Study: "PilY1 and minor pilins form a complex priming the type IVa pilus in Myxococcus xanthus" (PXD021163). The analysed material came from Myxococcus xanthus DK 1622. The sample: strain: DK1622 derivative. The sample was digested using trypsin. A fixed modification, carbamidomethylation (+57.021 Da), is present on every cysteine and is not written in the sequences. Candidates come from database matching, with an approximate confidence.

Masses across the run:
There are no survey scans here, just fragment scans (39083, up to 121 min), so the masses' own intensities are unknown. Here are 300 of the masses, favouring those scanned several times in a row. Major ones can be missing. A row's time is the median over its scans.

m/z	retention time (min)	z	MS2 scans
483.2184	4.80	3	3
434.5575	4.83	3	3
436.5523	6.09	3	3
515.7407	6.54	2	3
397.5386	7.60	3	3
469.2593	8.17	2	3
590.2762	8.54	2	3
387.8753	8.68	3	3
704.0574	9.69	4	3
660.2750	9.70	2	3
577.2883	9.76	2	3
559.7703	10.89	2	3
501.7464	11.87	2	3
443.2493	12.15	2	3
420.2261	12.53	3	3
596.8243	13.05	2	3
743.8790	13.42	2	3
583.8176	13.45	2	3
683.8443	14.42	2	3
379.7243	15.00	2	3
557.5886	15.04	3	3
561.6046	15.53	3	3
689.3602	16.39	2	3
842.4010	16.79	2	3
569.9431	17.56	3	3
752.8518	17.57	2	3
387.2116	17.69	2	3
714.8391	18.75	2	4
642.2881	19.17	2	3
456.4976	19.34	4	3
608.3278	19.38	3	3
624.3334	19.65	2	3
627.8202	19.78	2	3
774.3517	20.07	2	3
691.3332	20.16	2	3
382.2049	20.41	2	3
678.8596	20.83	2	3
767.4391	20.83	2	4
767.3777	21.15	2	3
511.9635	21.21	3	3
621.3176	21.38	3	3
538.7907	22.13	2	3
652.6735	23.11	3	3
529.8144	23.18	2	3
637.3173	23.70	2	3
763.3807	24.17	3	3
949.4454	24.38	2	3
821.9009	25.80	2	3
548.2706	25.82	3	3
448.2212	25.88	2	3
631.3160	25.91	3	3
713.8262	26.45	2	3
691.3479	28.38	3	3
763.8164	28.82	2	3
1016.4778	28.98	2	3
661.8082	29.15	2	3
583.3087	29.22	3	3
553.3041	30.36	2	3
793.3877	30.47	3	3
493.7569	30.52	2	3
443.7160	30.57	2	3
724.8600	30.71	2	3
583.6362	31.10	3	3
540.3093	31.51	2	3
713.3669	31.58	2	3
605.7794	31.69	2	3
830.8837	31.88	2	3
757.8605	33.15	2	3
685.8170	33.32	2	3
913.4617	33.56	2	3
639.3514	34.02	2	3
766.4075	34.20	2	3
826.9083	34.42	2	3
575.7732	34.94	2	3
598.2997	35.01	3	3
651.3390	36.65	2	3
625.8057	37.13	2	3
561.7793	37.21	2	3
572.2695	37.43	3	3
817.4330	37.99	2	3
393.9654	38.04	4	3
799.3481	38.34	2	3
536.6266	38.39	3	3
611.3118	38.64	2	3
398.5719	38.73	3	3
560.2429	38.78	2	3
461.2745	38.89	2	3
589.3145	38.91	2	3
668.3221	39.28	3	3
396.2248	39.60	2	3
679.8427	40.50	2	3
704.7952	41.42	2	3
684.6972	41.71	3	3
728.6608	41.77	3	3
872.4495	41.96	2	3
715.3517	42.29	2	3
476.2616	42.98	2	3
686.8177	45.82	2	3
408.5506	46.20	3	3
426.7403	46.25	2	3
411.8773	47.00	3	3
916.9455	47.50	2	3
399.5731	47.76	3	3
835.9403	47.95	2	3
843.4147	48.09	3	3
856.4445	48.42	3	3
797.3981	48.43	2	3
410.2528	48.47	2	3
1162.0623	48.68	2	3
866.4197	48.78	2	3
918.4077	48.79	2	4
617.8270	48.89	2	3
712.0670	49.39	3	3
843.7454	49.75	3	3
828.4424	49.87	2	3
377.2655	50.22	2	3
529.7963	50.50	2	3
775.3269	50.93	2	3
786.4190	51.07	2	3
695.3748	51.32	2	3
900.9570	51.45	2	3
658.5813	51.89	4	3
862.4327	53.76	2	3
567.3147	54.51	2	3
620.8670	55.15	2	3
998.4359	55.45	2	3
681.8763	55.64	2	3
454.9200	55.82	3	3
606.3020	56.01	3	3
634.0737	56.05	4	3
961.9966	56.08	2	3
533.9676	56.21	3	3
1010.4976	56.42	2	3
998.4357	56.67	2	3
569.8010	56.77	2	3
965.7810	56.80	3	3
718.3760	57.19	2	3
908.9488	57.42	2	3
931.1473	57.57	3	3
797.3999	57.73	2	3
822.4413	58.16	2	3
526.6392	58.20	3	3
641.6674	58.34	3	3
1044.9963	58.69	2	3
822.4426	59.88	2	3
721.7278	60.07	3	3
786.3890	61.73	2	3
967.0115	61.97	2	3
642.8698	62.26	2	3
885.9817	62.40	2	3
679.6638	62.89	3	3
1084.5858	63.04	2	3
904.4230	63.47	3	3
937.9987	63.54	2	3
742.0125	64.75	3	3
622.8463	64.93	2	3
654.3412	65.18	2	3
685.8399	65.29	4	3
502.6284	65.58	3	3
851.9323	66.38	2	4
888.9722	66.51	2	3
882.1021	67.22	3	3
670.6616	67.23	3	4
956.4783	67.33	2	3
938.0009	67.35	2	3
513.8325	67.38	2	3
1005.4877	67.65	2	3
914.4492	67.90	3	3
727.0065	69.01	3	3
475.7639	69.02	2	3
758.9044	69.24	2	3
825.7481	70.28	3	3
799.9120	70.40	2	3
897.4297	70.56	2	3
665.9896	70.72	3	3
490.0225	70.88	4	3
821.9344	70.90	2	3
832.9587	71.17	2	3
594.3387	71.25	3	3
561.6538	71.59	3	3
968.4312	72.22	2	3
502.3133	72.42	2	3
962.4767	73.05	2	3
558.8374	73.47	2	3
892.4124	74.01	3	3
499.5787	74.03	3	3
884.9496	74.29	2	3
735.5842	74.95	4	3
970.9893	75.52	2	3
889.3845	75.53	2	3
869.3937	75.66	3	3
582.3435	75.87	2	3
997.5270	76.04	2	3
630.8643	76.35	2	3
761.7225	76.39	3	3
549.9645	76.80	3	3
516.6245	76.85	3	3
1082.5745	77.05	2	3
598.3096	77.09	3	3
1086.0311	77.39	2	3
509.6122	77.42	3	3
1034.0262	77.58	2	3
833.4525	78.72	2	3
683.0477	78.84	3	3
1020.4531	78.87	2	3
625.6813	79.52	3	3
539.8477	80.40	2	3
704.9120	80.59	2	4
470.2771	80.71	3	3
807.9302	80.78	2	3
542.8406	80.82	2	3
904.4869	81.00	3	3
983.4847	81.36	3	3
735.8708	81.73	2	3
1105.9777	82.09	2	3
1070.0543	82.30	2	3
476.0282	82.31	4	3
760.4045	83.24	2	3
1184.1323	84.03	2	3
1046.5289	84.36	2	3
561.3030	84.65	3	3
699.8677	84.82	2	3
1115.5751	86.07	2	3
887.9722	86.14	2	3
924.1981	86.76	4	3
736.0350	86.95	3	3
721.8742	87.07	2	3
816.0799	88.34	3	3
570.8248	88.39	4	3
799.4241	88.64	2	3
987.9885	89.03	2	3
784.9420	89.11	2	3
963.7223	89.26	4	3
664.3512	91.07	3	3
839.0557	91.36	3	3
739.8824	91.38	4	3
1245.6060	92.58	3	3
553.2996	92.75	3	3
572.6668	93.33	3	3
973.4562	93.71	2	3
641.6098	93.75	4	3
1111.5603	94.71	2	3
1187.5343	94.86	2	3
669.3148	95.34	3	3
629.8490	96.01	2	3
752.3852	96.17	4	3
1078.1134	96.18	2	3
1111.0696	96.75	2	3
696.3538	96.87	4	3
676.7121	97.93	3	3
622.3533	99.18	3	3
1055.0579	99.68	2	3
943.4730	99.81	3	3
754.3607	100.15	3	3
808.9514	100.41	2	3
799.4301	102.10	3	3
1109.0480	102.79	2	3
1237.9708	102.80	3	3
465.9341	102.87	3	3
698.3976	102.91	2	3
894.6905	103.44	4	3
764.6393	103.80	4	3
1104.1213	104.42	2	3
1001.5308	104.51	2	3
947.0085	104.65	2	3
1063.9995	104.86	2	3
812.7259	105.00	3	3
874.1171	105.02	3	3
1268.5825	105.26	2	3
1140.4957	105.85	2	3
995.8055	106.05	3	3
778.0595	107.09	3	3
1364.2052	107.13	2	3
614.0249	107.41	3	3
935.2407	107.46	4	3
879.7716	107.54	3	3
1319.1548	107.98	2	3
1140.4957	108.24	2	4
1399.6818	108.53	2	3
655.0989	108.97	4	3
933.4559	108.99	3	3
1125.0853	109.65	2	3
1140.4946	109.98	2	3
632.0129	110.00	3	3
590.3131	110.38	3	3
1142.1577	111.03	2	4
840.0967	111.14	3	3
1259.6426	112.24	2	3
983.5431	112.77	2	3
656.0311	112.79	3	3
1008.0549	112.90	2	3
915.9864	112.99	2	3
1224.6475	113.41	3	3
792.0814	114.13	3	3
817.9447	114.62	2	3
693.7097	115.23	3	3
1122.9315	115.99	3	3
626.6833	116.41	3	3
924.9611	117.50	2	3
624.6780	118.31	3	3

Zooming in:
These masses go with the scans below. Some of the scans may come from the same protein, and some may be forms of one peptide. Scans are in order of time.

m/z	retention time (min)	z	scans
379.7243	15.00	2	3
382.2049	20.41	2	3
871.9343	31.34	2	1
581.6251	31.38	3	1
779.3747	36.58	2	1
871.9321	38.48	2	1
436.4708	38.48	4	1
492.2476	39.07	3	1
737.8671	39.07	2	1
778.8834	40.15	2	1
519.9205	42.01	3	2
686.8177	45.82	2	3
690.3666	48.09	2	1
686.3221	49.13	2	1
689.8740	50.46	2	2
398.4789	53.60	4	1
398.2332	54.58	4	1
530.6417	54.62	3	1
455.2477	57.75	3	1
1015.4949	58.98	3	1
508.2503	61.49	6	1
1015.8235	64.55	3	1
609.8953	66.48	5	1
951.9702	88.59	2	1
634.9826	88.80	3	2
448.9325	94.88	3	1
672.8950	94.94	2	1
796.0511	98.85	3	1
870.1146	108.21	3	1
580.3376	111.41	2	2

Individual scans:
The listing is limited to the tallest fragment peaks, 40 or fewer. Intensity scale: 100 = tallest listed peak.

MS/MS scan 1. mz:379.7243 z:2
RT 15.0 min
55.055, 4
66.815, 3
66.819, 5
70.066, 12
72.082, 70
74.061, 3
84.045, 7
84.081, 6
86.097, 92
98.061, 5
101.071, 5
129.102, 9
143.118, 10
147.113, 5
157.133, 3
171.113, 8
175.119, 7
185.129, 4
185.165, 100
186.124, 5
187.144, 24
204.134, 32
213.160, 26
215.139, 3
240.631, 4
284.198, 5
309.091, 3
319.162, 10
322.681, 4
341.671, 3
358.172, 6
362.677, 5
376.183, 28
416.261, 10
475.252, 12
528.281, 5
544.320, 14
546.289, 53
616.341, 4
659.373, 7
Proposed sequence: unidentified

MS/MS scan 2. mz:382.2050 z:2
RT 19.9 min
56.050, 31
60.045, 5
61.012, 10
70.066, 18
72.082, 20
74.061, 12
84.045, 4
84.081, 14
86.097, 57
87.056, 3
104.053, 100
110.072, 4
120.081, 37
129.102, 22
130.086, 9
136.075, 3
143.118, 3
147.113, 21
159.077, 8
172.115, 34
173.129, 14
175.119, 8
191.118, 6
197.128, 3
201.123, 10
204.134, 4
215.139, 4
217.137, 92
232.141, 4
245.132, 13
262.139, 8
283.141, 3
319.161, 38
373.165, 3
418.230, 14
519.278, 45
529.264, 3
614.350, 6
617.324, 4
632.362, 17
Proposed sequence: MLTVGDK
Reliability: very high, 99%
Source protein: Alkyl hydroperoxide reductase C (ahpC, Q1DC07)
Annotation: 72.08: imm. V | 74.06: imm. T | 84.08: imm. K-NH3 | 86.10: imm. L/I | 104.05: imm. M | 129.10: y1-H2O | 130.09: y1-NH3 | 147.11: y1 | 173.13: internal TV-CO | 197.13: internal LT-H2O | 201.12: internal TV | 215.14: internal LT | 217.14: a2 | 245.13: b2 | 262.14: y2 | 319.16: y3 | 418.23: y4 | 519.28: y5 | 614.35: y6-H2O | 632.36: y6

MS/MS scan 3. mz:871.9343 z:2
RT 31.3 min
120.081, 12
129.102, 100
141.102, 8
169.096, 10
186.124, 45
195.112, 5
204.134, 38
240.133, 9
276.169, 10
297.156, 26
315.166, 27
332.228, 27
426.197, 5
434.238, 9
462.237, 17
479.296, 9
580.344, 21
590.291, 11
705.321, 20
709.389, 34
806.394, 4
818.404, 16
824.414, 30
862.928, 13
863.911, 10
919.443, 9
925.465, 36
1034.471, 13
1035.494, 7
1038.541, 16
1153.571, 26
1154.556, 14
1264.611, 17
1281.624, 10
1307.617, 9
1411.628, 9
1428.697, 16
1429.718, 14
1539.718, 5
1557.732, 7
Proposed sequence: GKEFQDITN[+0.9840]ETFKGK
Reliability: very high, 99%
Source protein: Alkyl hydroperoxide reductase C (ahpC, Q1DC07)
Annotation: 120.08: imm. F | 129.10: y1-H2O | 169.10: b2-NH3 | 186.12: b2 | 204.13: y2 | 276.17: internal FK | 297.16: b3-H2O | 315.17: b3 | 332.23: y3 | 434.24: a4 | 462.24: b4 | 479.30: y4 | 580.34: y5 | 590.29: b5 | 705.32: b6 | 709.39: y6 | 806.39: y7-H2O | 818.40: b7 | 824.41: y7 | 862.93: precursor-H2O++ | 919.44: b8 | 925.47: y8 | 1034.47: b9 | 1038.54: y9 | 1153.57: y10 | 1264.61: y11-NH3 | 1281.62: y11 | 1411.63: b12 | 1428.70: y12 | 1539.72: b13 | 1557.73: y13

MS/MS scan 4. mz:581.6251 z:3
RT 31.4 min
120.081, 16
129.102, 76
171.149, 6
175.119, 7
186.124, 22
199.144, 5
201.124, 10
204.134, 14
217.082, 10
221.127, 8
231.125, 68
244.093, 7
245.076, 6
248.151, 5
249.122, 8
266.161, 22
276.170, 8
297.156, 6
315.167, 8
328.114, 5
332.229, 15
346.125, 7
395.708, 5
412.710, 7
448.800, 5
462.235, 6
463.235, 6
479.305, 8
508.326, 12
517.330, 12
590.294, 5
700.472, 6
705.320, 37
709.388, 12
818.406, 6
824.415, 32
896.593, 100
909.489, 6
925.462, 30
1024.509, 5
The same neutral mass as scan 3, in a different charge state and at about the same time. Shared peaks include scan 3's b5, b6, b7, y2, y3, y6, y7 and y8.
Proposed sequence: GKEFQDITN[+0.9840]ETFKGK
Reliability: very high, 99%
Source protein: Alkyl hydroperoxide reductase C (ahpC, Q1DC07)
Annotation: 120.08: imm. F | 129.10: y1-H2O | 186.12: b2 | 204.13: y2 | 297.16: b3-H2O | 315.17: b3 | 328.11: internal TN[+0.9840]E-H2O | 332.23: y3 | 346.13: internal TN[+0.9840]E | 412.71: y7++ | 462.24: b4 | 463.24: y8++ | 590.29: b5 | 705.32: b6 | 709.39: y6 | 818.41: b7 | 824.42: y7 | 925.46: y8

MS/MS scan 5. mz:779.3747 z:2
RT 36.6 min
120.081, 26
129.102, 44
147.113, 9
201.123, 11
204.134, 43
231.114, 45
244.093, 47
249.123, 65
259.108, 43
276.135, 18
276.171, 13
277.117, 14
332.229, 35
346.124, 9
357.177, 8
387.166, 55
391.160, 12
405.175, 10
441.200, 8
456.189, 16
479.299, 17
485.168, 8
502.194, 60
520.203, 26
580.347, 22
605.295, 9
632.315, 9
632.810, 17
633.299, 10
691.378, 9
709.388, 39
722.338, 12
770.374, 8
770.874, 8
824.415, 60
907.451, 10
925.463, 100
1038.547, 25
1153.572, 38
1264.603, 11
Compared with scan 4, the neutral mass is about 185.12 Da lighter. The peaks in common include scan 4's y2, y3, y6, y7 and y8. Shifted by that mass: that scan's b4 to 277.12 (b2 here), b5 to 405.18 (b3 here), b6 to 520.20 (b4 here).
Proposed sequence: EFQDITN[+0.9840]ETFKGK
Reliability: very high, 99%
Source protein: Alkyl hydroperoxide reductase C (ahpC, Q1DC07)
Annotation: 120.08: imm. F | 129.10: y1-H2O | 147.11: y1 | 204.13: y2 | 244.09: internal QD | 249.12: a2 | 259.11: b2-H2O | 276.14: internal FQ | 276.17: internal FK | 277.12: b2 | 332.23: y3 | 346.12: internal TN[+0.9840]E | 357.18: internal QDI | 387.17: b3-H2O | 391.16: internal FQD | 405.18: b3 | 479.30: y4 | 502.19: b4-H2O | 520.20: b4 | 580.35: y5 | 632.32: y11-H2O++ | 632.81: y11-NH3++ | 691.38: y6-H2O | 709.39: y6 | 770.37: precursor-H2O++ | 770.87: precursor-H2O++ isotope | 824.42: y7 | 907.45: y8-H2O | 925.46: y8 | 1038.55: y9 | 1153.57: y10 | 1264.60: y11-NH3

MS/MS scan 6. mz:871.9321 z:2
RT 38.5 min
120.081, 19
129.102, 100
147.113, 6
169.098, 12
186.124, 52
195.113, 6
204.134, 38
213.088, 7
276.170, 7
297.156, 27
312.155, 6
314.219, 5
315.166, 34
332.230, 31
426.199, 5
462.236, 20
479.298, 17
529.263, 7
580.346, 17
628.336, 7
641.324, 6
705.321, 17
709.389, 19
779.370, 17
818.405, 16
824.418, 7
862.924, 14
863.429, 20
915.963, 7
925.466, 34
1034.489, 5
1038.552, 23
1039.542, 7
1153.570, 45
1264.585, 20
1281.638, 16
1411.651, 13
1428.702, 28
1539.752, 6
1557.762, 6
Same neutral mass as scan 4, at another charge, but 7 min later. The peaks in common include scan 4's b4, b6, b7, y2, y3, y6, y7 and y8.
Proposed sequence: GKEFQDITN[+0.9840]ETFKGK
Reliability: very high, 99%
Source protein: Alkyl hydroperoxide reductase C (ahpC, Q1DC07)
Annotation: 120.08: imm. F | 129.10: y1-H2O | 147.11: y1 | 169.10: b2-NH3 | 186.12: b2 | 204.13: y2 | 276.17: internal FK | 297.16: b3-H2O | 314.22: y3-H2O | 315.17: b3 | 332.23: y3 | 462.24: b4 | 479.30: y4 | 580.35: y5 | 641.32: y11++ | 705.32: b6 | 709.39: y6 | 779.37: y13++ | 818.41: b7 | 824.42: y7 | 862.92: precursor-H2O++ | 863.43: precursor-NH3++ | 925.47: y8 | 1034.49: b9 | 1038.55: y9 | 1153.57: y10 | 1264.59: b11 | 1281.64: y11 | 1411.65: b12 | 1428.70: y12 | 1539.75: b13 | 1557.76: y13

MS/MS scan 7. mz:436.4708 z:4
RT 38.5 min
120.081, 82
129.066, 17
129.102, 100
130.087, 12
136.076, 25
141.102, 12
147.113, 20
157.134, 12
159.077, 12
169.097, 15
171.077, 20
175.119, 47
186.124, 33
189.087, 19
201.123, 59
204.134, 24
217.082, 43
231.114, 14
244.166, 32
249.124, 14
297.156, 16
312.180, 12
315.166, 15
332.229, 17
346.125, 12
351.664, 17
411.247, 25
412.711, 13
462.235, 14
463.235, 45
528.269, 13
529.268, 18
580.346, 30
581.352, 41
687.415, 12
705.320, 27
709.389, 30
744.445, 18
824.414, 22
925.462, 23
Same neutral mass as scan 3, at another charge, but 7 min later. Recurring here: scan 3's b4, b6, y2, y3, y5, y6, y7 and y8.
Proposed sequence: GKEFQDITN[+0.9840]ETFKGK
Reliability: very high, 99%
Source protein: Alkyl hydroperoxide reductase C (ahpC, Q1DC07)
Annotation: 120.08: imm. F | 129.10: y1-H2O | 130.09: y1-NH3 | 147.11: y1 | 169.10: b2-NH3 | 186.12: b2 | 189.09: internal TN[+0.9840]-CO | 204.13: y2 | 217.08: internal TN[+0.9840] | 231.11: internal TF-H2O | 249.12: internal TF | 297.16: b3-H2O | 315.17: b3 | 332.23: y3 | 346.13: internal TN[+0.9840]E | 412.71: y7++ | 462.24: b4 | 463.24: y8++ | 580.35: y5 | 705.32: b6 | 709.39: y6 | 824.41: y7 | 925.46: y8

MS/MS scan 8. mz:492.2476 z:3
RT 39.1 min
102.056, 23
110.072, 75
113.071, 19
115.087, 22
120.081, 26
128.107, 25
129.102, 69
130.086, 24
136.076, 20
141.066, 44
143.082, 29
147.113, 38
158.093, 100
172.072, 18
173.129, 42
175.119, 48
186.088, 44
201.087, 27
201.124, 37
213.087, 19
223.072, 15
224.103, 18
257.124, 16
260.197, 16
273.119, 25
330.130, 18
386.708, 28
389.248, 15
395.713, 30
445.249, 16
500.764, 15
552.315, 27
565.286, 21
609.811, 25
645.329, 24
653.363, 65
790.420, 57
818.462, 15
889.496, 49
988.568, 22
Proposed sequence: NAAAEEVHTYLTR
Reliability: very high, 99%
Source protein: Pyridine nucleotide-disulphide oxidoreductase domain protein (MXAN_0444, Q1DF59)
Annotation: 102.06: imm. E | 110.07: imm. H | 115.09: internal AA-CO | 136.08: imm. Y | 143.08: internal AA | 158.09: a2 | 175.12: y1 | 186.09: b2 | 201.09: internal AE | 257.12: b3 | 330.13: internal AEE | 386.71: y6-H2O++ | 389.25: y3 | 395.71: y6++ | 445.25: y7++ | 500.76: y8-H2O++ | 552.32: y4 | 565.29: y9-H2O++ | 609.81: y10++ | 645.33: y11++ | 653.36: y5 | 790.42: y6 | 889.50: y7

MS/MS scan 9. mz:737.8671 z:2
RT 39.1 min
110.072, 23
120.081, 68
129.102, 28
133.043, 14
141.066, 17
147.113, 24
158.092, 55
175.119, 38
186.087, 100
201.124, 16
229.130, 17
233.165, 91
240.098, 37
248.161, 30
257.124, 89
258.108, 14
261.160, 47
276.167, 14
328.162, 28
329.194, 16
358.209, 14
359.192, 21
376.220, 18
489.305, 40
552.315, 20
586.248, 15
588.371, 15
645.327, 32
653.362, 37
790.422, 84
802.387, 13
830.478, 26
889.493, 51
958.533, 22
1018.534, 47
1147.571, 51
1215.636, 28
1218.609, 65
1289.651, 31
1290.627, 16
Same neutral mass as scan 8, at another charge and at about the same time. Shared peaks include scan 8's b2, b3, y1, y4, y5, y6, y7 and y11++.
Proposed sequence: NAAAEEVHTYLTR
Reliability: very high, 99%
Source protein: Pyridine nucleotide-disulphide oxidoreductase domain protein (MXAN_0444, Q1DF59)
Annotation: 110.07: imm. H | 158.09: a2 | 175.12: y1 | 186.09: b2 | 229.13: a3 | 240.10: b3-NH3 | 257.12: b3 | 276.17: y2 | 328.16: b4 | 552.32: y4 | 586.25: b6 | 645.33: y11++ | 653.36: y5 | 790.42: y6 | 889.49: y7 | 1018.53: y8 | 1147.57: y9 | 1218.61: y10 | 1289.65: y11
Likely co-fragmented peptide: FLEQQNQVLQTK, 2+, precursor 738.40. Ions: 147.11: y1 | 248.16: y2 | 261.16: b2 | 376.22: y3 | 489.31: y4 | 588.37: y5 | 830.48: y7 | 958.53: y8 | 1215.64: y10

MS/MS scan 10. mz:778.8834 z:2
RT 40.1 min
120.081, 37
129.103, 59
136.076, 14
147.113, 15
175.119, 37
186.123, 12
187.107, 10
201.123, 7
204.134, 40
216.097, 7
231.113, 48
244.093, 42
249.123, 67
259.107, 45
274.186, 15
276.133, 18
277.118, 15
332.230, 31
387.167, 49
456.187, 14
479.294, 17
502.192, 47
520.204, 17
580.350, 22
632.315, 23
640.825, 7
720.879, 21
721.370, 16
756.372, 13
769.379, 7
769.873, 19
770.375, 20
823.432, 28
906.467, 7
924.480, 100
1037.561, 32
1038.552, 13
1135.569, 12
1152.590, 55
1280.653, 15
Compared with scan 5, the neutral mass is about 0.98 Da lighter. Shared peaks include that scan's b2, b4, y1, y2, y3, y4 and y5. Moved by the same mass: that scan's y7 to 823.43, y8 to 924.48, y9 to 1037.56, y10 to 1152.59.
Proposed sequence: EFQDITNETFKGK
Reliability: very high, 99%
Source protein: Alkyl hydroperoxide reductase C (ahpC, Q1DC07)
Annotation: 120.08: imm. F | 129.10: y1-H2O | 147.11: y1 | 186.12: y2-H2O | 187.11: y2-NH3 | 204.13: y2 | 216.10: internal TN | 244.09: internal QD | 249.12: a2 | 259.11: b2-H2O | 276.13: internal FQ | 277.12: b2 | 332.23: y3 | 387.17: b3-H2O | 479.29: y4 | 502.19: b4-H2O | 520.20: b4 | 580.35: y5 | 632.32: y11-NH3++ | 640.83: y11++ | 769.87: precursor-H2O++ | 770.38: precursor-NH3++ | 823.43: y7 | 906.47: y8-H2O | 924.48: y8 | 1037.56: y9 | 1135.57: y10-NH3 | 1152.59: y10 | 1280.65: y11

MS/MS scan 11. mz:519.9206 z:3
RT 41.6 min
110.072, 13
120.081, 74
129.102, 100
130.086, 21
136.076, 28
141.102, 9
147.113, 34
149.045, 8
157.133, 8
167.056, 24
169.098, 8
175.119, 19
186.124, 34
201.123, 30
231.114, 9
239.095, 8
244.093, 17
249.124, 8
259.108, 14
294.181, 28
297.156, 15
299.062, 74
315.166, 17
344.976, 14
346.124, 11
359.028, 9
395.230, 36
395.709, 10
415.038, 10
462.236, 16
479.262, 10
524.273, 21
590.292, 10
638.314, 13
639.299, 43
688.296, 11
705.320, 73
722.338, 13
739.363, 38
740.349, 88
Compared with scan 6, the neutral mass is about 185.11 Da lighter. The peaks in common include that scan's b2, b3, b4, b6 and y1. Moved by the same mass: scan 6's y4 to 294.18 (y2 here), y5 to 395.23 (y3 here), y6 to 524.27 (y4 here), y7 to 639.30 (y5 here), y8 to 740.35 (y6 here).
Proposed sequence: GKEFQDITN[+0.9840]ETFK
Reliability: high, 95%
Source protein: Alkyl hydroperoxide reductase C (ahpC, Q1DC07)
Annotation: 120.08: imm. F | 129.10: y1-H2O | 130.09: y1-NH3 | 147.11: y1 | 169.10: b2-NH3 | 186.12: b2 | 231.11: internal TF-H2O | 244.09: internal QD | 249.12: internal TF | 294.18: y2 | 297.16: b3-H2O | 315.17: b3 | 346.12: internal TN[+0.9840]E | 395.23: y3 | 462.24: b4 | 524.27: y4 | 590.29: b5 | 639.30: y5 | 688.30: b6-NH3 | 705.32: b6 | 722.34: y6-H2O | 740.35: y6

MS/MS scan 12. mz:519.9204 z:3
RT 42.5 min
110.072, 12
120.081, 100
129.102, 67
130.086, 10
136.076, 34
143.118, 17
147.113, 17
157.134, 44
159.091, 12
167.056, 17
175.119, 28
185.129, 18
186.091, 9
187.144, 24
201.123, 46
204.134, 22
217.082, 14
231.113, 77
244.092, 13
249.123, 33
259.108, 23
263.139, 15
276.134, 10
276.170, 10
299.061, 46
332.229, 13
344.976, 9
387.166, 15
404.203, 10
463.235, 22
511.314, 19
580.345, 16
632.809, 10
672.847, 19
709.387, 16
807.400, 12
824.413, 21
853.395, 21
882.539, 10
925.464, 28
The same neutral mass as scan 5, in a different charge state, but 6 min later. Recurring here: scan 5's y1, y2, y3, y5, y6, y7 and y8.
Proposed sequence: EFQDITN[+0.9840]ETFKGK
Reliability: very high, 99%
Source protein: Alkyl hydroperoxide reductase C (ahpC, Q1DC07)
Annotation: 120.08: imm. F | 129.10: y1-H2O | 130.09: y1-NH3 | 147.11: y1 | 204.13: y2 | 249.12: a2 | 259.11: b2-H2O | 332.23: y3 | 387.17: b3-H2O | 463.24: y8++ | 580.35: y5 | 632.81: y11-NH3++ | 709.39: y6 | 824.41: y7 | 925.46: y8

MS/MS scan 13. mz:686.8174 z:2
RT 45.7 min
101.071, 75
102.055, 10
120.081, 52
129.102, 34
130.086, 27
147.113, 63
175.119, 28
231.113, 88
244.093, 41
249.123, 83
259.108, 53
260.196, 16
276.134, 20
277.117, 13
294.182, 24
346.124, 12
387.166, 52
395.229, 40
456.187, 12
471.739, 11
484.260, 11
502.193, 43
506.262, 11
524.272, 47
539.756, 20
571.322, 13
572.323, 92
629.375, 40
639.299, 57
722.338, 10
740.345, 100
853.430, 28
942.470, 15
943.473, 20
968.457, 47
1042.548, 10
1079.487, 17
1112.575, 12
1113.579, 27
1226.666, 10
Relative to scan 5, the neutral mass is about 185.11 Da lighter. Shared peaks include that scan's b2 and y1. Shifted by that mass: that scan's y4 to 294.18 (y2 here), y5 to 395.23 (y3 here), y6 to 524.27 (y4 here), y7 to 639.30 (y5 here), y8 to 740.35 (y6 here).
Proposed sequence: EFQDITN[+0.9840]ETFK
Reliability: very high, 99%
Source protein: Alkyl hydroperoxide reductase C (ahpC, Q1DC07)
Annotation: 101.07: imm. Q | 102.06: a1 | 120.08: imm. F | 129.10: y1-H2O | 130.09: y1-NH3 | 147.11: y1 | 244.09: internal QD | 249.12: a2 | 259.11: b2-H2O | 276.13: internal FQ | 277.12: b2 | 294.18: y2 | 346.12: internal TN[+0.9840]E | 387.17: b3-H2O | 395.23: y3 | 502.19: b4-H2O | 506.26: y4-H2O | 524.27: y4 | 539.76: y9-H2O++ | 639.30: y5 | 722.34: y6-H2O | 740.35: y6 | 853.43: y7 | 968.46: y8 | 1079.49: y9-NH3

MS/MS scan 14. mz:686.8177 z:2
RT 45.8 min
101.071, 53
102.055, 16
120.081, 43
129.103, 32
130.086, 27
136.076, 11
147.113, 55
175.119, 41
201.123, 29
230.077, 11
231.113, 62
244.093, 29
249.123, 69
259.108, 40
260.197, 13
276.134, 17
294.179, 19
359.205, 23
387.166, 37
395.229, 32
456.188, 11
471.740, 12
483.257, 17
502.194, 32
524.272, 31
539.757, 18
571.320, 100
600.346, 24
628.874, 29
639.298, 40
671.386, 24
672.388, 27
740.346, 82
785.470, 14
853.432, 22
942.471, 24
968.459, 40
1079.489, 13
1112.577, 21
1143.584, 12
The same precursor as scan 13 and at about the same time. Recurring here: that scan's y1, y2, y3, y4, y5, y6, y7 and y8.
Proposed sequence: EFQDITN[+0.9840]ETFK
Reliability: very high, 99%
Source protein: Alkyl hydroperoxide reductase C (ahpC, Q1DC07)
Annotation: 101.07: imm. Q | 102.06: a1 | 120.08: imm. F | 129.10: y1-H2O | 130.09: y1-NH3 | 147.11: y1 | 244.09: internal QD | 249.12: a2 | 259.11: b2-H2O | 276.13: internal FQ | 294.18: y2 | 387.17: b3-H2O | 395.23: y3 | 502.19: b4-H2O | 524.27: y4 | 539.76: y9-H2O++ | 639.30: y5 | 740.35: y6 | 853.43: y7 | 968.46: y8 | 1079.49: y9-NH3

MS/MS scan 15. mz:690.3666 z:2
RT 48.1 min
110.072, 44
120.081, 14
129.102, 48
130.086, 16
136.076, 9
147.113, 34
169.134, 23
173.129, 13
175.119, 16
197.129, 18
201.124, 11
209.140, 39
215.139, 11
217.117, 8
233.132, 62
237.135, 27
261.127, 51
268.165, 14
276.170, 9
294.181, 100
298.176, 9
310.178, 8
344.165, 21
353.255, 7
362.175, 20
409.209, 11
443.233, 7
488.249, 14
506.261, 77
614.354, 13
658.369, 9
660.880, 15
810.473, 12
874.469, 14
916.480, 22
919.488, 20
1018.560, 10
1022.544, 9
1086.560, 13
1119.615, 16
Proposed sequence: M[+15.9949]LTVGDKIPN[+0.9840]FK
Reliability: very high, 99%
Source protein: Alkyl hydroperoxide reductase C (ahpC, Q1DC07)
Annotation: 120.08: imm. F | 129.10: y1-H2O | 130.09: y1-NH3 | 147.11: y1 | 173.13: internal TV-CO | 197.13: b2-CH4SO | 201.12: internal TV | 215.14: internal LT | 233.13: a2 | 261.13: b2 | 276.17: y2-H2O | 294.18: y2 | 298.18: b3-CH4SO | 344.17: b3-H2O | 362.18: b3 | 409.21: y3 | 443.23: b4-H2O | 488.25: y4-H2O | 506.26: y4 | 658.37: precursor-CH4SO++ | 810.47: b8-CH4SO | 874.47: b8 | 919.49: y8 | 1018.56: y9 | 1086.56: b10 | 1119.62: y10

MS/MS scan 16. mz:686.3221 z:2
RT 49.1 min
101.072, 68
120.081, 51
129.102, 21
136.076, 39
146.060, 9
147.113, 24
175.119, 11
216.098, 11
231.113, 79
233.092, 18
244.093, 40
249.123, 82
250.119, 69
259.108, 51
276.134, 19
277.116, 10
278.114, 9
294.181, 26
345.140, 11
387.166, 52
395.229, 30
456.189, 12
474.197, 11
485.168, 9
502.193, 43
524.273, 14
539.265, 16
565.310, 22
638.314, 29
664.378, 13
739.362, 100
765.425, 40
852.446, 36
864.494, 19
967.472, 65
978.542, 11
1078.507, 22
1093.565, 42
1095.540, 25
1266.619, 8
Relative to scan 13, this peptide measures about 0.99 Da lighter. Recurring here: that scan's b2, y1, y2, y3 and y4. Shifted by that mass: that scan's y5 to 638.31, y6 to 739.36, y7 to 852.45, y8 to 967.47.
Proposed sequence: EFQDITNETFK
Reliability: high, 90%
Source protein: Alkyl hydroperoxide reductase C (ahpC, Q1DC07)
Annotation: 101.07: imm. Q | 120.08: imm. F | 129.10: y1-H2O | 147.11: y1 | 216.10: internal TN | 244.09: internal QD | 249.12: a2 | 259.11: b2-H2O | 276.13: internal FQ | 277.12: b2 | 294.18: y2 | 345.14: internal TNE | 387.17: b3-H2O | 395.23: y3 | 502.19: b4-H2O | 524.27: y4 | 539.27: y9-H2O++ | 638.31: y5 | 739.36: y6 | 852.45: y7 | 967.47: y8 | 1078.51: y9-NH3 | 1095.54: y9
Likely co-fragmented peptide: NYDNVTVYLNR, 2+, precursor 685.84. Ions: 175.12: y1 | 278.11: b2 | 565.31: y4 | 664.38: y5 | 765.43: y6 | 864.49: y7 | 978.54: y8 | 1093.57: y9

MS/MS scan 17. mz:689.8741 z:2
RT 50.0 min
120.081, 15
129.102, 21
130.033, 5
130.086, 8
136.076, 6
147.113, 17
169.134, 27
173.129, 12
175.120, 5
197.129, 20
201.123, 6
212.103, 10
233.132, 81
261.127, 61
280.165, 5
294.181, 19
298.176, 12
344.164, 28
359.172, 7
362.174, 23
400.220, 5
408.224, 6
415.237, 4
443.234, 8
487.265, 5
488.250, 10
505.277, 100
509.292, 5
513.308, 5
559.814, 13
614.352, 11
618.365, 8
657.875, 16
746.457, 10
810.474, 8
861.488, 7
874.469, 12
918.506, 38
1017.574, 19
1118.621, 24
Against scan 15, the neutral mass is about 0.98 Da lighter. Recurring here: scan 15's b2, b3, b8, y1 and y2. Shifted by that mass: scan 15's y3 to 408.22, y4 to 505.28, y8 to 918.51, y9 to 1017.57, y10 to 1118.62.
Proposed sequence: M[+15.9949]LTVGDKIPNFK
Reliability: very high, 99%
Source protein: Alkyl hydroperoxide reductase C (ahpC, Q1DC07)
Annotation: 120.08: imm. F | 129.10: y1-H2O | 130.09: y1-NH3 | 147.11: y1 | 173.13: internal TV-CO | 197.13: b2-CH4SO | 201.12: internal TV | 212.10: internal PN | 233.13: a2 | 261.13: b2 | 294.18: y2 | 298.18: b3-CH4SO | 344.16: b3-H2O | 359.17: internal PNF | 362.17: b3 | 400.22: internal VGDK | 408.22: y3 | 443.23: b4-H2O | 487.27: y4-H2O | 488.25: y4-NH3 | 505.28: y4 | 509.29: y9++ | 559.81: y10++ | 618.37: y5 | 657.88: precursor-CH4SO++ | 746.46: y6 | 810.47: b8-CH4SO | 861.49: y7 | 874.47: b8 | 918.51: y8 | 1017.57: y9 | 1118.62: y10

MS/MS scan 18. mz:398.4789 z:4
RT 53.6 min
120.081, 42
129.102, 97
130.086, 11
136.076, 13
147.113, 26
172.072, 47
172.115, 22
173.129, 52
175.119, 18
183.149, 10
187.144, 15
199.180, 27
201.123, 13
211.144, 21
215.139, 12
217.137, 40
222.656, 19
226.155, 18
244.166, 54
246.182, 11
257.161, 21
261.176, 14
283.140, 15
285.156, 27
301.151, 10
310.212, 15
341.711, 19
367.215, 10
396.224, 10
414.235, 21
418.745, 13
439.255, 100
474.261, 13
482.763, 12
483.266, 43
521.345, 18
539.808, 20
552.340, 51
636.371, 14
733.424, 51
Proposed sequence: MLTVGDKIPN[+0.9840]FKVK
Reliability: high, 90%
Source protein: Alkyl hydroperoxide reductase C (ahpC, Q1DC07)
Annotation: 120.08: imm. F | 129.10: y1-H2O | 130.09: y1-NH3 | 147.11: y1 | 217.14: a2 | 246.18: y2 | 261.18: y4++ | 301.15: internal GDK | 367.22: y6++ | 414.24: internal GDKI | 521.35: y4 | 636.37: y5 | 733.42: y6

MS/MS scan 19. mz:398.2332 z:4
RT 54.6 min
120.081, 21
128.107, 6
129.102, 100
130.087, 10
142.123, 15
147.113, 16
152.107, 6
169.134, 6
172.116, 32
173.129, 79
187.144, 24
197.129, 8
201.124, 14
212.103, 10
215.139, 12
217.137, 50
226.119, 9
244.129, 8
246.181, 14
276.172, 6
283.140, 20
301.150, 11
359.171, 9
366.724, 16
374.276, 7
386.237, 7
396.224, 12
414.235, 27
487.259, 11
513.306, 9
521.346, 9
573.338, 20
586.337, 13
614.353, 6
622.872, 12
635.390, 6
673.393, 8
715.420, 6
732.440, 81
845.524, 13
Relative to scan 18, the neutral mass is about 0.98 Da lighter. The peaks in common include scan 18's y1, y2 and y4. Shifted by that mass, divided by the ion's charge: scan 18's y5 to 635.39, y6 to 732.44, y6++ to 366.72.
Proposed sequence: MLTVGDKIPNFKVK
Reliability: very high, 99%
Source protein: Alkyl hydroperoxide reductase C (ahpC, Q1DC07)
Annotation: 120.08: imm. F | 129.10: y1-H2O | 130.09: y1-NH3 | 147.11: y1 | 217.14: a2 | 246.18: y2 | 301.15: internal GDK | 359.17: internal PNF | 366.72: y6++ | 374.28: y3 | 414.24: internal GDKI | 521.35: y4 | 573.34: y10++ | 586.34: internal PNFKV | 614.35: y11-NH3++ | 622.87: y11++ | 635.39: y5 | 673.39: y12++ | 715.42: y6-NH3 | 732.44: y6 | 845.52: y7

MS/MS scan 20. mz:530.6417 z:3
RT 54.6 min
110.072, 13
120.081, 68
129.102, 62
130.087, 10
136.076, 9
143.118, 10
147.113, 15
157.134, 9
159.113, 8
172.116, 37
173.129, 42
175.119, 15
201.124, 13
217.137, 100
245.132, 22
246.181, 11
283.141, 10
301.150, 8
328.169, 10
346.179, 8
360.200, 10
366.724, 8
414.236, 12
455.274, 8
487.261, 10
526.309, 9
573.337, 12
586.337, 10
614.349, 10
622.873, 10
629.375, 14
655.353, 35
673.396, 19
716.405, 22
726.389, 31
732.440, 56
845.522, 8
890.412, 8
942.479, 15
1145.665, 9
Same neutral mass as scan 19, in a different charge state and at about the same time. The peaks in common include that scan's y1, y2, y6, y6++, y7, y10++, y11++ and y12++.
Proposed sequence: MLTVGDKIPNFKVK
Reliability: very high, 99%
Source protein: Alkyl hydroperoxide reductase C (ahpC, Q1DC07)
Annotation: 120.08: imm. F | 129.10: y1-H2O | 130.09: y1-NH3 | 147.11: y1 | 173.13: internal TV-CO | 201.12: internal TV | 217.14: a2 | 245.13: b2 | 246.18: y2 | 301.15: internal GDK | 328.17: b3-H2O | 346.18: b3 | 366.72: y6++ | 414.24: internal GDKI | 573.34: y10++ | 586.34: internal PNFKV | 622.87: y11++ | 673.40: y12++ | 732.44: y6 | 845.52: y7 | 1145.67: y10

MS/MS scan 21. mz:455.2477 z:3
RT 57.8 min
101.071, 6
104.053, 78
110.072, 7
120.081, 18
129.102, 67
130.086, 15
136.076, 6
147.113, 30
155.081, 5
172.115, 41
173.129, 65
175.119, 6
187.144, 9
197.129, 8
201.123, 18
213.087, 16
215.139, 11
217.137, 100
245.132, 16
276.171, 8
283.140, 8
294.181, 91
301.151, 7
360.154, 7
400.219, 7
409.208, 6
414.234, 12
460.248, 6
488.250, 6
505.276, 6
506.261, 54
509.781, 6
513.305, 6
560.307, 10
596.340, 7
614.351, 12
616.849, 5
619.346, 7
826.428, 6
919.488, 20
Compared with scan 15, the neutral mass is about 16.00 Da lighter. Recurring here: scan 15's y1, y2, y3, y4 and y8. Shifted by that mass: scan 15's b2 to 245.13.
Proposed sequence: MLTVGDKIPN[+0.9840]FK
Reliability: very high, 99%
Source protein: Alkyl hydroperoxide reductase C (ahpC, Q1DC07)
Annotation: 104.05: imm. M | 120.08: imm. F | 129.10: y1-H2O | 130.09: y1-NH3 | 147.11: y1 | 173.13: internal TV-CO | 187.14: internal LT-CO | 197.13: internal LT-H2O | 201.12: internal TV | 213.09: internal PN[+0.9840] | 215.14: internal LT | 217.14: a2 | 245.13: b2 | 276.17: y2-H2O | 294.18: y2 | 301.15: internal GDK | 360.15: internal PN[+0.9840]F | 400.22: internal VGDK | 409.21: y3 | 414.23: internal GDKI | 460.25: y8++ | 488.25: y4-H2O | 506.26: y4 | 509.78: y9++ | 560.31: y10++ | 616.85: y11++ | 619.35: y5 | 919.49: y8

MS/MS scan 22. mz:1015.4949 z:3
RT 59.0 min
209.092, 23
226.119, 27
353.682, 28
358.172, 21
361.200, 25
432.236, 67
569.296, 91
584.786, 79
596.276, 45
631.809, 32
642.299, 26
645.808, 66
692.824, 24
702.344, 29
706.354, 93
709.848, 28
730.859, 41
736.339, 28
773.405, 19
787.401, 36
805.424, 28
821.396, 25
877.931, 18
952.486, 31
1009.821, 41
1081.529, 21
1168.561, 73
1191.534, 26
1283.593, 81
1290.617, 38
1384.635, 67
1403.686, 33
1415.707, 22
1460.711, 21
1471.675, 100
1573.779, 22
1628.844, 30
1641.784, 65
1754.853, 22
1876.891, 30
Proposed sequence: NKDFTDRDAQVLGLSTDSEFVHHAWR
Reliability: very high, 98%
Source protein: Alkyl hydroperoxide reductase C (ahpC, Q1DC07)
Annotation: 226.12: b2-NH3 | 353.68: y5++ | 358.17: b3 | 361.20: y2 | 432.24: y3 | 569.30: y4 | 584.79: y9++ | 596.28: b10++ | 642.30: y10++ | 645.81: b11++ | 692.82: y11++ | 702.34: b12++ | 706.35: y5 | 730.86: b13++ | 736.34: y12++ | 787.40: b14++ | 805.42: y6 | 821.40: y14++ | 877.93: y15++ | 952.49: y7 | 1009.82: precursor-NH3+++ | 1081.53: y8 | 1168.56: y9 | 1191.53: b10 | 1283.59: y10 | 1290.62: b11 | 1384.64: y11 | 1403.69: b12 | 1460.71: b13 | 1471.68: y12 | 1573.78: b14 | 1641.78: y14 | 1754.85: y15 | 1876.89: b17

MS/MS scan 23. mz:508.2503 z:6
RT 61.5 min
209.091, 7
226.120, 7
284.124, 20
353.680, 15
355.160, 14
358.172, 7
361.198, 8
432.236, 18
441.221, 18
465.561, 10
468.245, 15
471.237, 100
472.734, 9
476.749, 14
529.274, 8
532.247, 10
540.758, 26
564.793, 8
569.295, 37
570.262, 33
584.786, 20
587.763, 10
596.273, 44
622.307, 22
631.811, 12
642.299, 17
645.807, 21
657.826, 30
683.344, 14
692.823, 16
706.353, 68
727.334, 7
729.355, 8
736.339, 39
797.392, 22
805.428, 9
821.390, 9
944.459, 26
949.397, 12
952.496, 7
The same neutral mass as scan 22, at another charge, but 3 min later. Shared peaks include that scan's y5++, y6, y7, y9++, y10++, y11++, y12++ and y14++.
Proposed sequence: NKDFTDRDAQVLGLSTDSEFVHHAWR
Reliability: very high, 99%
Source protein: Alkyl hydroperoxide reductase C (ahpC, Q1DC07)
Annotation: 226.12: b2-NH3 | 353.68: y5++ | 358.17: b3 | 361.20: y2 | 432.24: y3 | 476.75: y7++ | 532.25: b9++ | 569.30: y4 | 584.79: y9++ | 587.76: b10-NH3++ | 596.27: b10++ | 642.30: y10++ | 645.81: b11++ | 692.82: y11++ | 706.35: y5 | 727.33: y12-H2O++ | 736.34: y12++ | 805.43: y6 | 821.39: y14++ | 952.50: y7

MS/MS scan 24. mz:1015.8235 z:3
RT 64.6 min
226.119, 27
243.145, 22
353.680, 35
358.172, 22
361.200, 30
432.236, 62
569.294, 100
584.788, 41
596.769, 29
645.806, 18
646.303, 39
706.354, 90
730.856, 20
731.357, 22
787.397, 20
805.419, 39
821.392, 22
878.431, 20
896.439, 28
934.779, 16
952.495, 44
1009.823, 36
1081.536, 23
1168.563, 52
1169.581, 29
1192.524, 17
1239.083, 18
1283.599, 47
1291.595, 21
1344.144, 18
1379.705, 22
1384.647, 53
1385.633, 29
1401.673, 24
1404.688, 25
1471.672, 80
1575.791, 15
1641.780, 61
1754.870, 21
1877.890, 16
Compared with scan 22, this peptide measures about 0.99 Da heavier. Shared peaks include scan 22's y9, y9++, y10, y11, y12, y14, y14++ and y15. Moved by the same mass, divided by the ion's charge: scan 22's b10 to 1192.52, b10++ to 596.77, b11 to 1291.60, b11++ to 646.30, b12 to 1404.69.
Proposed sequence: N[+0.9840]KDFTDRDAQVLGLSTDSEFVHHAWR
Reliability: low, 60%
Also possible: NKDFTDRDAQ[+0.9840]VLGLSTDSEFVHHAWR - very low, 10%
Same sequence; the site is what is uncertain.
Source protein: Alkyl hydroperoxide reductase C (ahpC, Q1DC07), if the peptide is right
Annotation, assuming the first: 226.12: b2-H2O | 353.68: y5++ | 361.20: y2 | 432.24: y3 | 569.29: y4 | 584.79: y9++ | 596.77: b10++ | 646.30: b11++ | 706.35: y5 | 731.36: b13++ | 805.42: y6 | 821.39: y14++ | 896.44: y23+++ | 934.78: y24+++ | 952.50: y7 | 1009.82: precursor-H2O+++ | 1081.54: y8 | 1168.56: y9 | 1192.52: b10 | 1239.08: b22++ | 1283.60: y10 | 1291.60: b11 | 1344.14: y23++ | 1384.65: y11 | 1401.67: y24++ | 1404.69: b12 | 1471.67: y12 | 1641.78: y14 | 1754.87: y15 | 1877.89: b17

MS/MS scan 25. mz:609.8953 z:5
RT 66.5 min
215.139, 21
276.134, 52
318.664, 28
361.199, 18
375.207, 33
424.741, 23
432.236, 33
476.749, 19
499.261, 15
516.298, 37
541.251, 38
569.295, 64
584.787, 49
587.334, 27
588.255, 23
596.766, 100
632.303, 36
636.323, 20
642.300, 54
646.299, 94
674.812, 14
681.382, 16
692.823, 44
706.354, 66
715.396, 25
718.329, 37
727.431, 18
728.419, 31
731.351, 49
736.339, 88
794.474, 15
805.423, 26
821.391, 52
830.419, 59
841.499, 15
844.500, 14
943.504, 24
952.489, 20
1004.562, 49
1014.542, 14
Relative to scan 22, the neutral mass is about 0.98 Da heavier. Recurring here: that scan's y5, y6, y7, y9++, y10++, y11++, y12++ and y14++. Shifted by that mass, divided by the ion's charge: that scan's b10++ to 596.77, b11++ to 646.30, b13++ to 731.35.
Proposed sequence: N[+0.9840]KDFTDRDAQVLGLSTDSEFVHHAWR
Reliability: high, 95%
Source protein: Alkyl hydroperoxide reductase C (ahpC, Q1DC07)
Annotation: 361.20: y2 | 432.24: y3 | 476.75: y7++ | 569.30: y4 | 584.79: y9++ | 588.26: b10-NH3++ | 596.77: b10++ | 642.30: y10++ | 646.30: b11++ | 692.82: y11++ | 706.35: y5 | 731.35: b13++ | 736.34: y12++ | 805.42: y6 | 821.39: y14++ | 952.49: y7

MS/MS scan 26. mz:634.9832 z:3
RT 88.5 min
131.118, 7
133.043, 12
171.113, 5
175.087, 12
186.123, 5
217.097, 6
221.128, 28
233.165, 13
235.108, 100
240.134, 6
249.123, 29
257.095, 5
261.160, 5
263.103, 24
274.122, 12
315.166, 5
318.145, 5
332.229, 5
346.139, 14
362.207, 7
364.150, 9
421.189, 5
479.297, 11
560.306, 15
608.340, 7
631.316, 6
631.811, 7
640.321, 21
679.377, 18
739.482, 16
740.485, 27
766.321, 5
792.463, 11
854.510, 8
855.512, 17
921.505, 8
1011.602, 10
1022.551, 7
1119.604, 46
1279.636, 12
Proposed sequence: DFTFICPTEIAEFGKK
Reliability: very high, 99%
Source protein: Alkyl hydroperoxide reductase C (ahpC, Q1DC07)
Annotation: 133.04: imm. C(cam) | 186.12: internal GK | 221.13: internal FT-CO | 233.17: internal FI-CO | 235.11: a2 | 249.12: internal FT | 261.16: internal FI | 263.10: b2 | 274.12: internal IC | 332.23: y3 | 346.14: b3-H2O | 362.21: internal TFI | 364.15: b3 | 421.19: internal FIC | 479.30: y4 | 560.31: y10++ | 608.34: y5 | 631.32: y11-H2O++ | 631.81: y11-NH3++ | 640.32: y11++ | 679.38: y6 | 766.32: b6-H2O | 792.46: y7 | 921.51: y8 | 1022.55: y9 | 1119.60: y10 | 1279.64: y11

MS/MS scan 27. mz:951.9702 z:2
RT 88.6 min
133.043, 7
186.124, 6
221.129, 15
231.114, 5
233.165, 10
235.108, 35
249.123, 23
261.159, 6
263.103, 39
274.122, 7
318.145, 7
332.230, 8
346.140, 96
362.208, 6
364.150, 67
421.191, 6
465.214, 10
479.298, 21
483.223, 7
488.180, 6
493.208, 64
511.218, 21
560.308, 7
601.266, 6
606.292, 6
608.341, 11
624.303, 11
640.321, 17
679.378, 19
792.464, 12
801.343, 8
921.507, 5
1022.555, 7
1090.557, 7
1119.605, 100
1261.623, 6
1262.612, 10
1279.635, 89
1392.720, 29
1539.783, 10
The same neutral mass as scan 26, at another charge and at about the same time. Shared peaks include that scan's y6, y7, y8, y9, y10, y10++, y11 and y11++.
Proposed sequence: DFTFICPTEIAEFGKK
Reliability: very high, 99%
Source protein: Alkyl hydroperoxide reductase C (ahpC, Q1DC07)
Annotation: 133.04: imm. C(cam) | 186.12: internal GK | 221.13: internal FT-CO | 231.11: internal FT-H2O | 233.17: internal FI-CO | 235.11: a2 | 249.12: internal FT | 261.16: internal FI | 263.10: b2 | 274.12: internal IC | 332.23: y3 | 346.14: b3-H2O | 362.21: internal TFI | 364.15: b3 | 421.19: internal FIC | 479.30: y4 | 483.22: a4 | 488.18: internal CPTE | 493.21: b4-H2O | 511.22: b4 | 560.31: y10++ | 606.29: b5-H2O | 608.34: y5 | 624.30: b5 | 640.32: y11++ | 679.38: y6 | 792.46: y7 | 921.51: y8 | 1022.56: y9 | 1119.61: y10 | 1261.62: y11-H2O | 1262.61: y11-NH3 | 1279.64: y11 | 1392.72: y12 | 1539.78: y13

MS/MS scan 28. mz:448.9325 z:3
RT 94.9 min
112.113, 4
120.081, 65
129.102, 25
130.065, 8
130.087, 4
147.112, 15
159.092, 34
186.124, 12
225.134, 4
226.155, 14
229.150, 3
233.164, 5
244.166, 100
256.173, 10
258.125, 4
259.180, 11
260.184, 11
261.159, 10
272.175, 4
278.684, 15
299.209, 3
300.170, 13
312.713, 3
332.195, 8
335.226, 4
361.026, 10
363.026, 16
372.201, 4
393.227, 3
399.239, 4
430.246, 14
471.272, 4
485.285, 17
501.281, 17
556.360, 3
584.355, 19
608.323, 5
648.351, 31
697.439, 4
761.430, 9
Proposed sequence: GKWLVLFAWPK
Reliability: very high, 99%
Source protein: Alkyl hydroperoxide reductase C (ahpC, Q1DC07)
Annotation: 120.08: imm. F | 129.10: y1-H2O | 130.09: y1-NH3 | 147.11: y1 | 159.09: imm. W | 186.12: b2 | 226.16: y2-H2O | 233.16: internal LF-CO | 244.17: y2 | 258.13: internal AW | 261.16: internal LF | 272.18: internal WL-CO | 300.17: internal WL | 332.20: internal LFA | 372.20: b3 | 399.24: internal WLV | 430.25: y3 | 485.29: b4 | 501.28: y4 | 556.36: a5 | 584.36: b5 | 648.35: y5 | 697.44: b6 | 761.43: y6

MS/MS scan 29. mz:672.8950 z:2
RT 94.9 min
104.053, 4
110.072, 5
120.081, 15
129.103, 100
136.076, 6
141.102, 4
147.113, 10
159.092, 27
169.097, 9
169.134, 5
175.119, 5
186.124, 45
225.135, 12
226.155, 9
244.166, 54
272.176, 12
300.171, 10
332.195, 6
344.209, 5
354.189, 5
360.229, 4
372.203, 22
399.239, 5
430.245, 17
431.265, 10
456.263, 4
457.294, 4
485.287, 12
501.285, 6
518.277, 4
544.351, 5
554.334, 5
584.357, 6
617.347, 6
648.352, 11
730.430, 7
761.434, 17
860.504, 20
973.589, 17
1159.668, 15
The same neutral mass as scan 28, in a different charge state and at about the same time. Shared peaks include that scan's b4, b5, y1, y2, y3, y4, y5 and y6.
Proposed sequence: GKWLVLFAWPK
Reliability: very high, 99%
Source protein: Alkyl hydroperoxide reductase C (ahpC, Q1DC07)
Annotation: 120.08: imm. F | 129.10: y1-H2O | 147.11: y1 | 159.09: imm. W | 169.10: b2-NH3 | 186.12: b2 | 226.16: y2-H2O | 244.17: y2 | 272.18: internal WL-CO | 300.17: internal WL | 332.20: internal LFA | 344.21: a3 | 354.19: b3-H2O | 360.23: internal VLF | 372.20: b3 | 399.24: internal WLV | 430.25: y3 | 431.27: internal VLFA | 457.29: a4 | 485.29: b4 | 501.29: y4 | 518.28: internal LFAW | 584.36: b5 | 648.35: y5 | 761.43: y6 | 860.50: y7 | 973.59: y8 | 1159.67: y9

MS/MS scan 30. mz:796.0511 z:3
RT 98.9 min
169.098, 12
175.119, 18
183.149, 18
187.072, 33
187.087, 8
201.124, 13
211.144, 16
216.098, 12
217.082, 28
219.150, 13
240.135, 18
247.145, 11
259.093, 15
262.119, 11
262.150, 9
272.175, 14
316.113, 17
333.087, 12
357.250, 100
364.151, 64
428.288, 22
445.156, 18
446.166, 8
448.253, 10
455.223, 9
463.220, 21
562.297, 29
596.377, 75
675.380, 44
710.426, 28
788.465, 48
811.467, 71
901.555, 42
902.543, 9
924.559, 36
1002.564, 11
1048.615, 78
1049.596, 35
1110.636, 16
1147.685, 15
Proposed sequence: no peptide assigned
Seems to contain ions of: GEEEVFLLLNSVSR, 2+, precursor 796.42. Ions: 175.12: y1 | 187.07: b2 | 262.15: y2 | 316.11: b3 | 445.16: b4 | 448.25: y4 | 562.30: y5 | 675.38: y6 | 788.47: y7 | 1048.62: y9 | 1147.69: y10

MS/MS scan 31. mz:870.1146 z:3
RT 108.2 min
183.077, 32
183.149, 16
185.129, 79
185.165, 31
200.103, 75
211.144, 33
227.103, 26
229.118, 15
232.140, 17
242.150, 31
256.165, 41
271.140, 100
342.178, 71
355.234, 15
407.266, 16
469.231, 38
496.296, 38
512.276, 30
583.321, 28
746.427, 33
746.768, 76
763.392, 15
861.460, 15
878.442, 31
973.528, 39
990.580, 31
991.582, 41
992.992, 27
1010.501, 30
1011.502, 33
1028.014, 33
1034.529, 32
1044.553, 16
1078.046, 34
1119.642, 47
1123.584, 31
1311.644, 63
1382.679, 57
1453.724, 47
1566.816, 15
Proposed sequence: AQAAIVAASAGMLAAGMLNHDLNLER
Reliability: high, 90%
Source protein: Pyridine nucleotide-disulphide oxidoreductase domain protein (MXAN_0444, Q1DF59)
Annotation: 183.08: b2-NH3 | 200.10: b2 | 242.15: internal VAA | 256.17: internal AAI | 271.14: b3 | 342.18: b4 | 355.23: internal AAIV | 878.44: y7-H2O | 1010.50: y8 | 1011.50: y8 isotope | 1028.01: y20++ | 1123.58: y9 | 1311.64: y11 | 1382.68: y12 | 1453.72: y13 | 1566.82: y14

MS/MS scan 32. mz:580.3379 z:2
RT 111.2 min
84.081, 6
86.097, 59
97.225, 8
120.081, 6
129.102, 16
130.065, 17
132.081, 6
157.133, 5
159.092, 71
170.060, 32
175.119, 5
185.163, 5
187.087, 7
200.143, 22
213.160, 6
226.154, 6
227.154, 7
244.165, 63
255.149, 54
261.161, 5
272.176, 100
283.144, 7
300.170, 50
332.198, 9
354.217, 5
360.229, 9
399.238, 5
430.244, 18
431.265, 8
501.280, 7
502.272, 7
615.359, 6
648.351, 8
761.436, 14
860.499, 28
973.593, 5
Relative to scan 29, this peptide measures about 185.11 Da lighter. Shared peaks include scan 29's y2, y3, y4, y5, y6, y7 and y8. Shifted by that mass: scan 29's b4 to 300.17 (b2 here), b5 to 399.24 (b3 here).
Proposed sequence: WLVLFAWPK
Reliability: very high, 99%
Source protein: Alkyl hydroperoxide reductase C (ahpC, Q1DC07)
Annotation: 84.08: imm. K-NH3 | 86.10: imm. L/I | 120.08: imm. F | 129.10: y1-H2O | 159.09: imm. W | 185.16: internal LV-CO | 213.16: internal LV | 226.15: y2-H2O | 244.17: y2 | 261.16: internal LF | 272.18: a2 | 300.17: b2 | 332.20: internal LFA | 360.23: internal VLF | 399.24: b3 | 430.24: y3 | 431.27: internal VLFA | 501.28: y4 | 648.35: y5 | 761.44: y6 | 860.50: y7 | 973.59: y8

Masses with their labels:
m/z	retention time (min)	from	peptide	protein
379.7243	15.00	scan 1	no label	-
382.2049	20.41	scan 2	MLTVGDK	ahpC
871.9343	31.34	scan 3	GKEFQDITN[+0.9840]ETFKGK	ahpC
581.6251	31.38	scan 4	GKEFQDITN[+0.9840]ETFKGK	ahpC
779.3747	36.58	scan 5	EFQDITN[+0.9840]ETFKGK	ahpC
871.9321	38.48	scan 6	GKEFQDITN[+0.9840]ETFKGK	ahpC
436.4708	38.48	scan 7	GKEFQDITN[+0.9840]ETFKGK	ahpC
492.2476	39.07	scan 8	NAAAEEVHTYLTR	Pyridine nucleotide-disulphide oxidoreductase domain protein (Q1DF59)
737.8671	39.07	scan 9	NAAAEEVHTYLTR	Pyridine nucleotide-disulphide oxidoreductase domain protein (Q1DF59)
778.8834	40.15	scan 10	EFQDITNETFKGK	ahpC
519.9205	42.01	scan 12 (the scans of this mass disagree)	EFQDITN[+0.9840]ETFKGK	ahpC
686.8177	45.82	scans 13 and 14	EFQDITN[+0.9840]ETFK	ahpC
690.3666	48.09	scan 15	M[+15.9949]LTVGDKIPN[+0.9840]FK	ahpC
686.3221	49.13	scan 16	EFQDITNETFK	ahpC
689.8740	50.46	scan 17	M[+15.9949]LTVGDKIPNFK	ahpC
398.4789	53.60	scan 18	MLTVGDKIPN[+0.9840]FKVK	ahpC
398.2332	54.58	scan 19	MLTVGDKIPNFKVK	ahpC
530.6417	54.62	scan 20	MLTVGDKIPNFKVK	ahpC
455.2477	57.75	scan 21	MLTVGDKIPN[+0.9840]FK	ahpC
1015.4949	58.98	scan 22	NKDFTDRDAQVLGLSTDSEFVHHAWR	ahpC
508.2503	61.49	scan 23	NKDFTDRDAQVLGLSTDSEFVHHAWR	ahpC
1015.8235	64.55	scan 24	N[+0.9840]KDFTDRDAQVLGLSTDSEFVHHAWR (uncertain)	ahpC, if the peptide is right
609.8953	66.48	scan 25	N[+0.9840]KDFTDRDAQVLGLSTDSEFVHHAWR	ahpC
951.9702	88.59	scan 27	DFTFICPTEIAEFGKK	ahpC
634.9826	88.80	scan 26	DFTFICPTEIAEFGKK	ahpC
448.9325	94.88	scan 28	GKWLVLFAWPK	ahpC
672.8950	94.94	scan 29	GKWLVLFAWPK	ahpC
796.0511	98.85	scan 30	no label	-
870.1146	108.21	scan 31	AQAAIVAASAGMLAAGMLNHDLNLER	Pyridine nucleotide-disulphide oxidoreductase domain protein (Q1DF59)
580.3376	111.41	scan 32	WLVLFAWPK	ahpC

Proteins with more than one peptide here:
- Scans 2, 3, 4, 5, 6, 7, 10, 11, 12, 13, 14, 15, 16, 17, 18, 19, 20, 21, 22, 23, 25, 26, 27, 28, 29 and 32: 11 peptides of Alkyl hydroperoxide reductase C (ahpC, Q1DC07). These scans cover residues 1-14 and 22-87 of its 184 residues. Scan 24 may belong here too.
- Scans 8, 9 and 31: 2 peptides of Pyridine nucleotide-disulphide oxidoreductase domain protein (MXAN_0444, Q1DF59). These scans cover residues 82-94 and 314-339 of its 349 residues.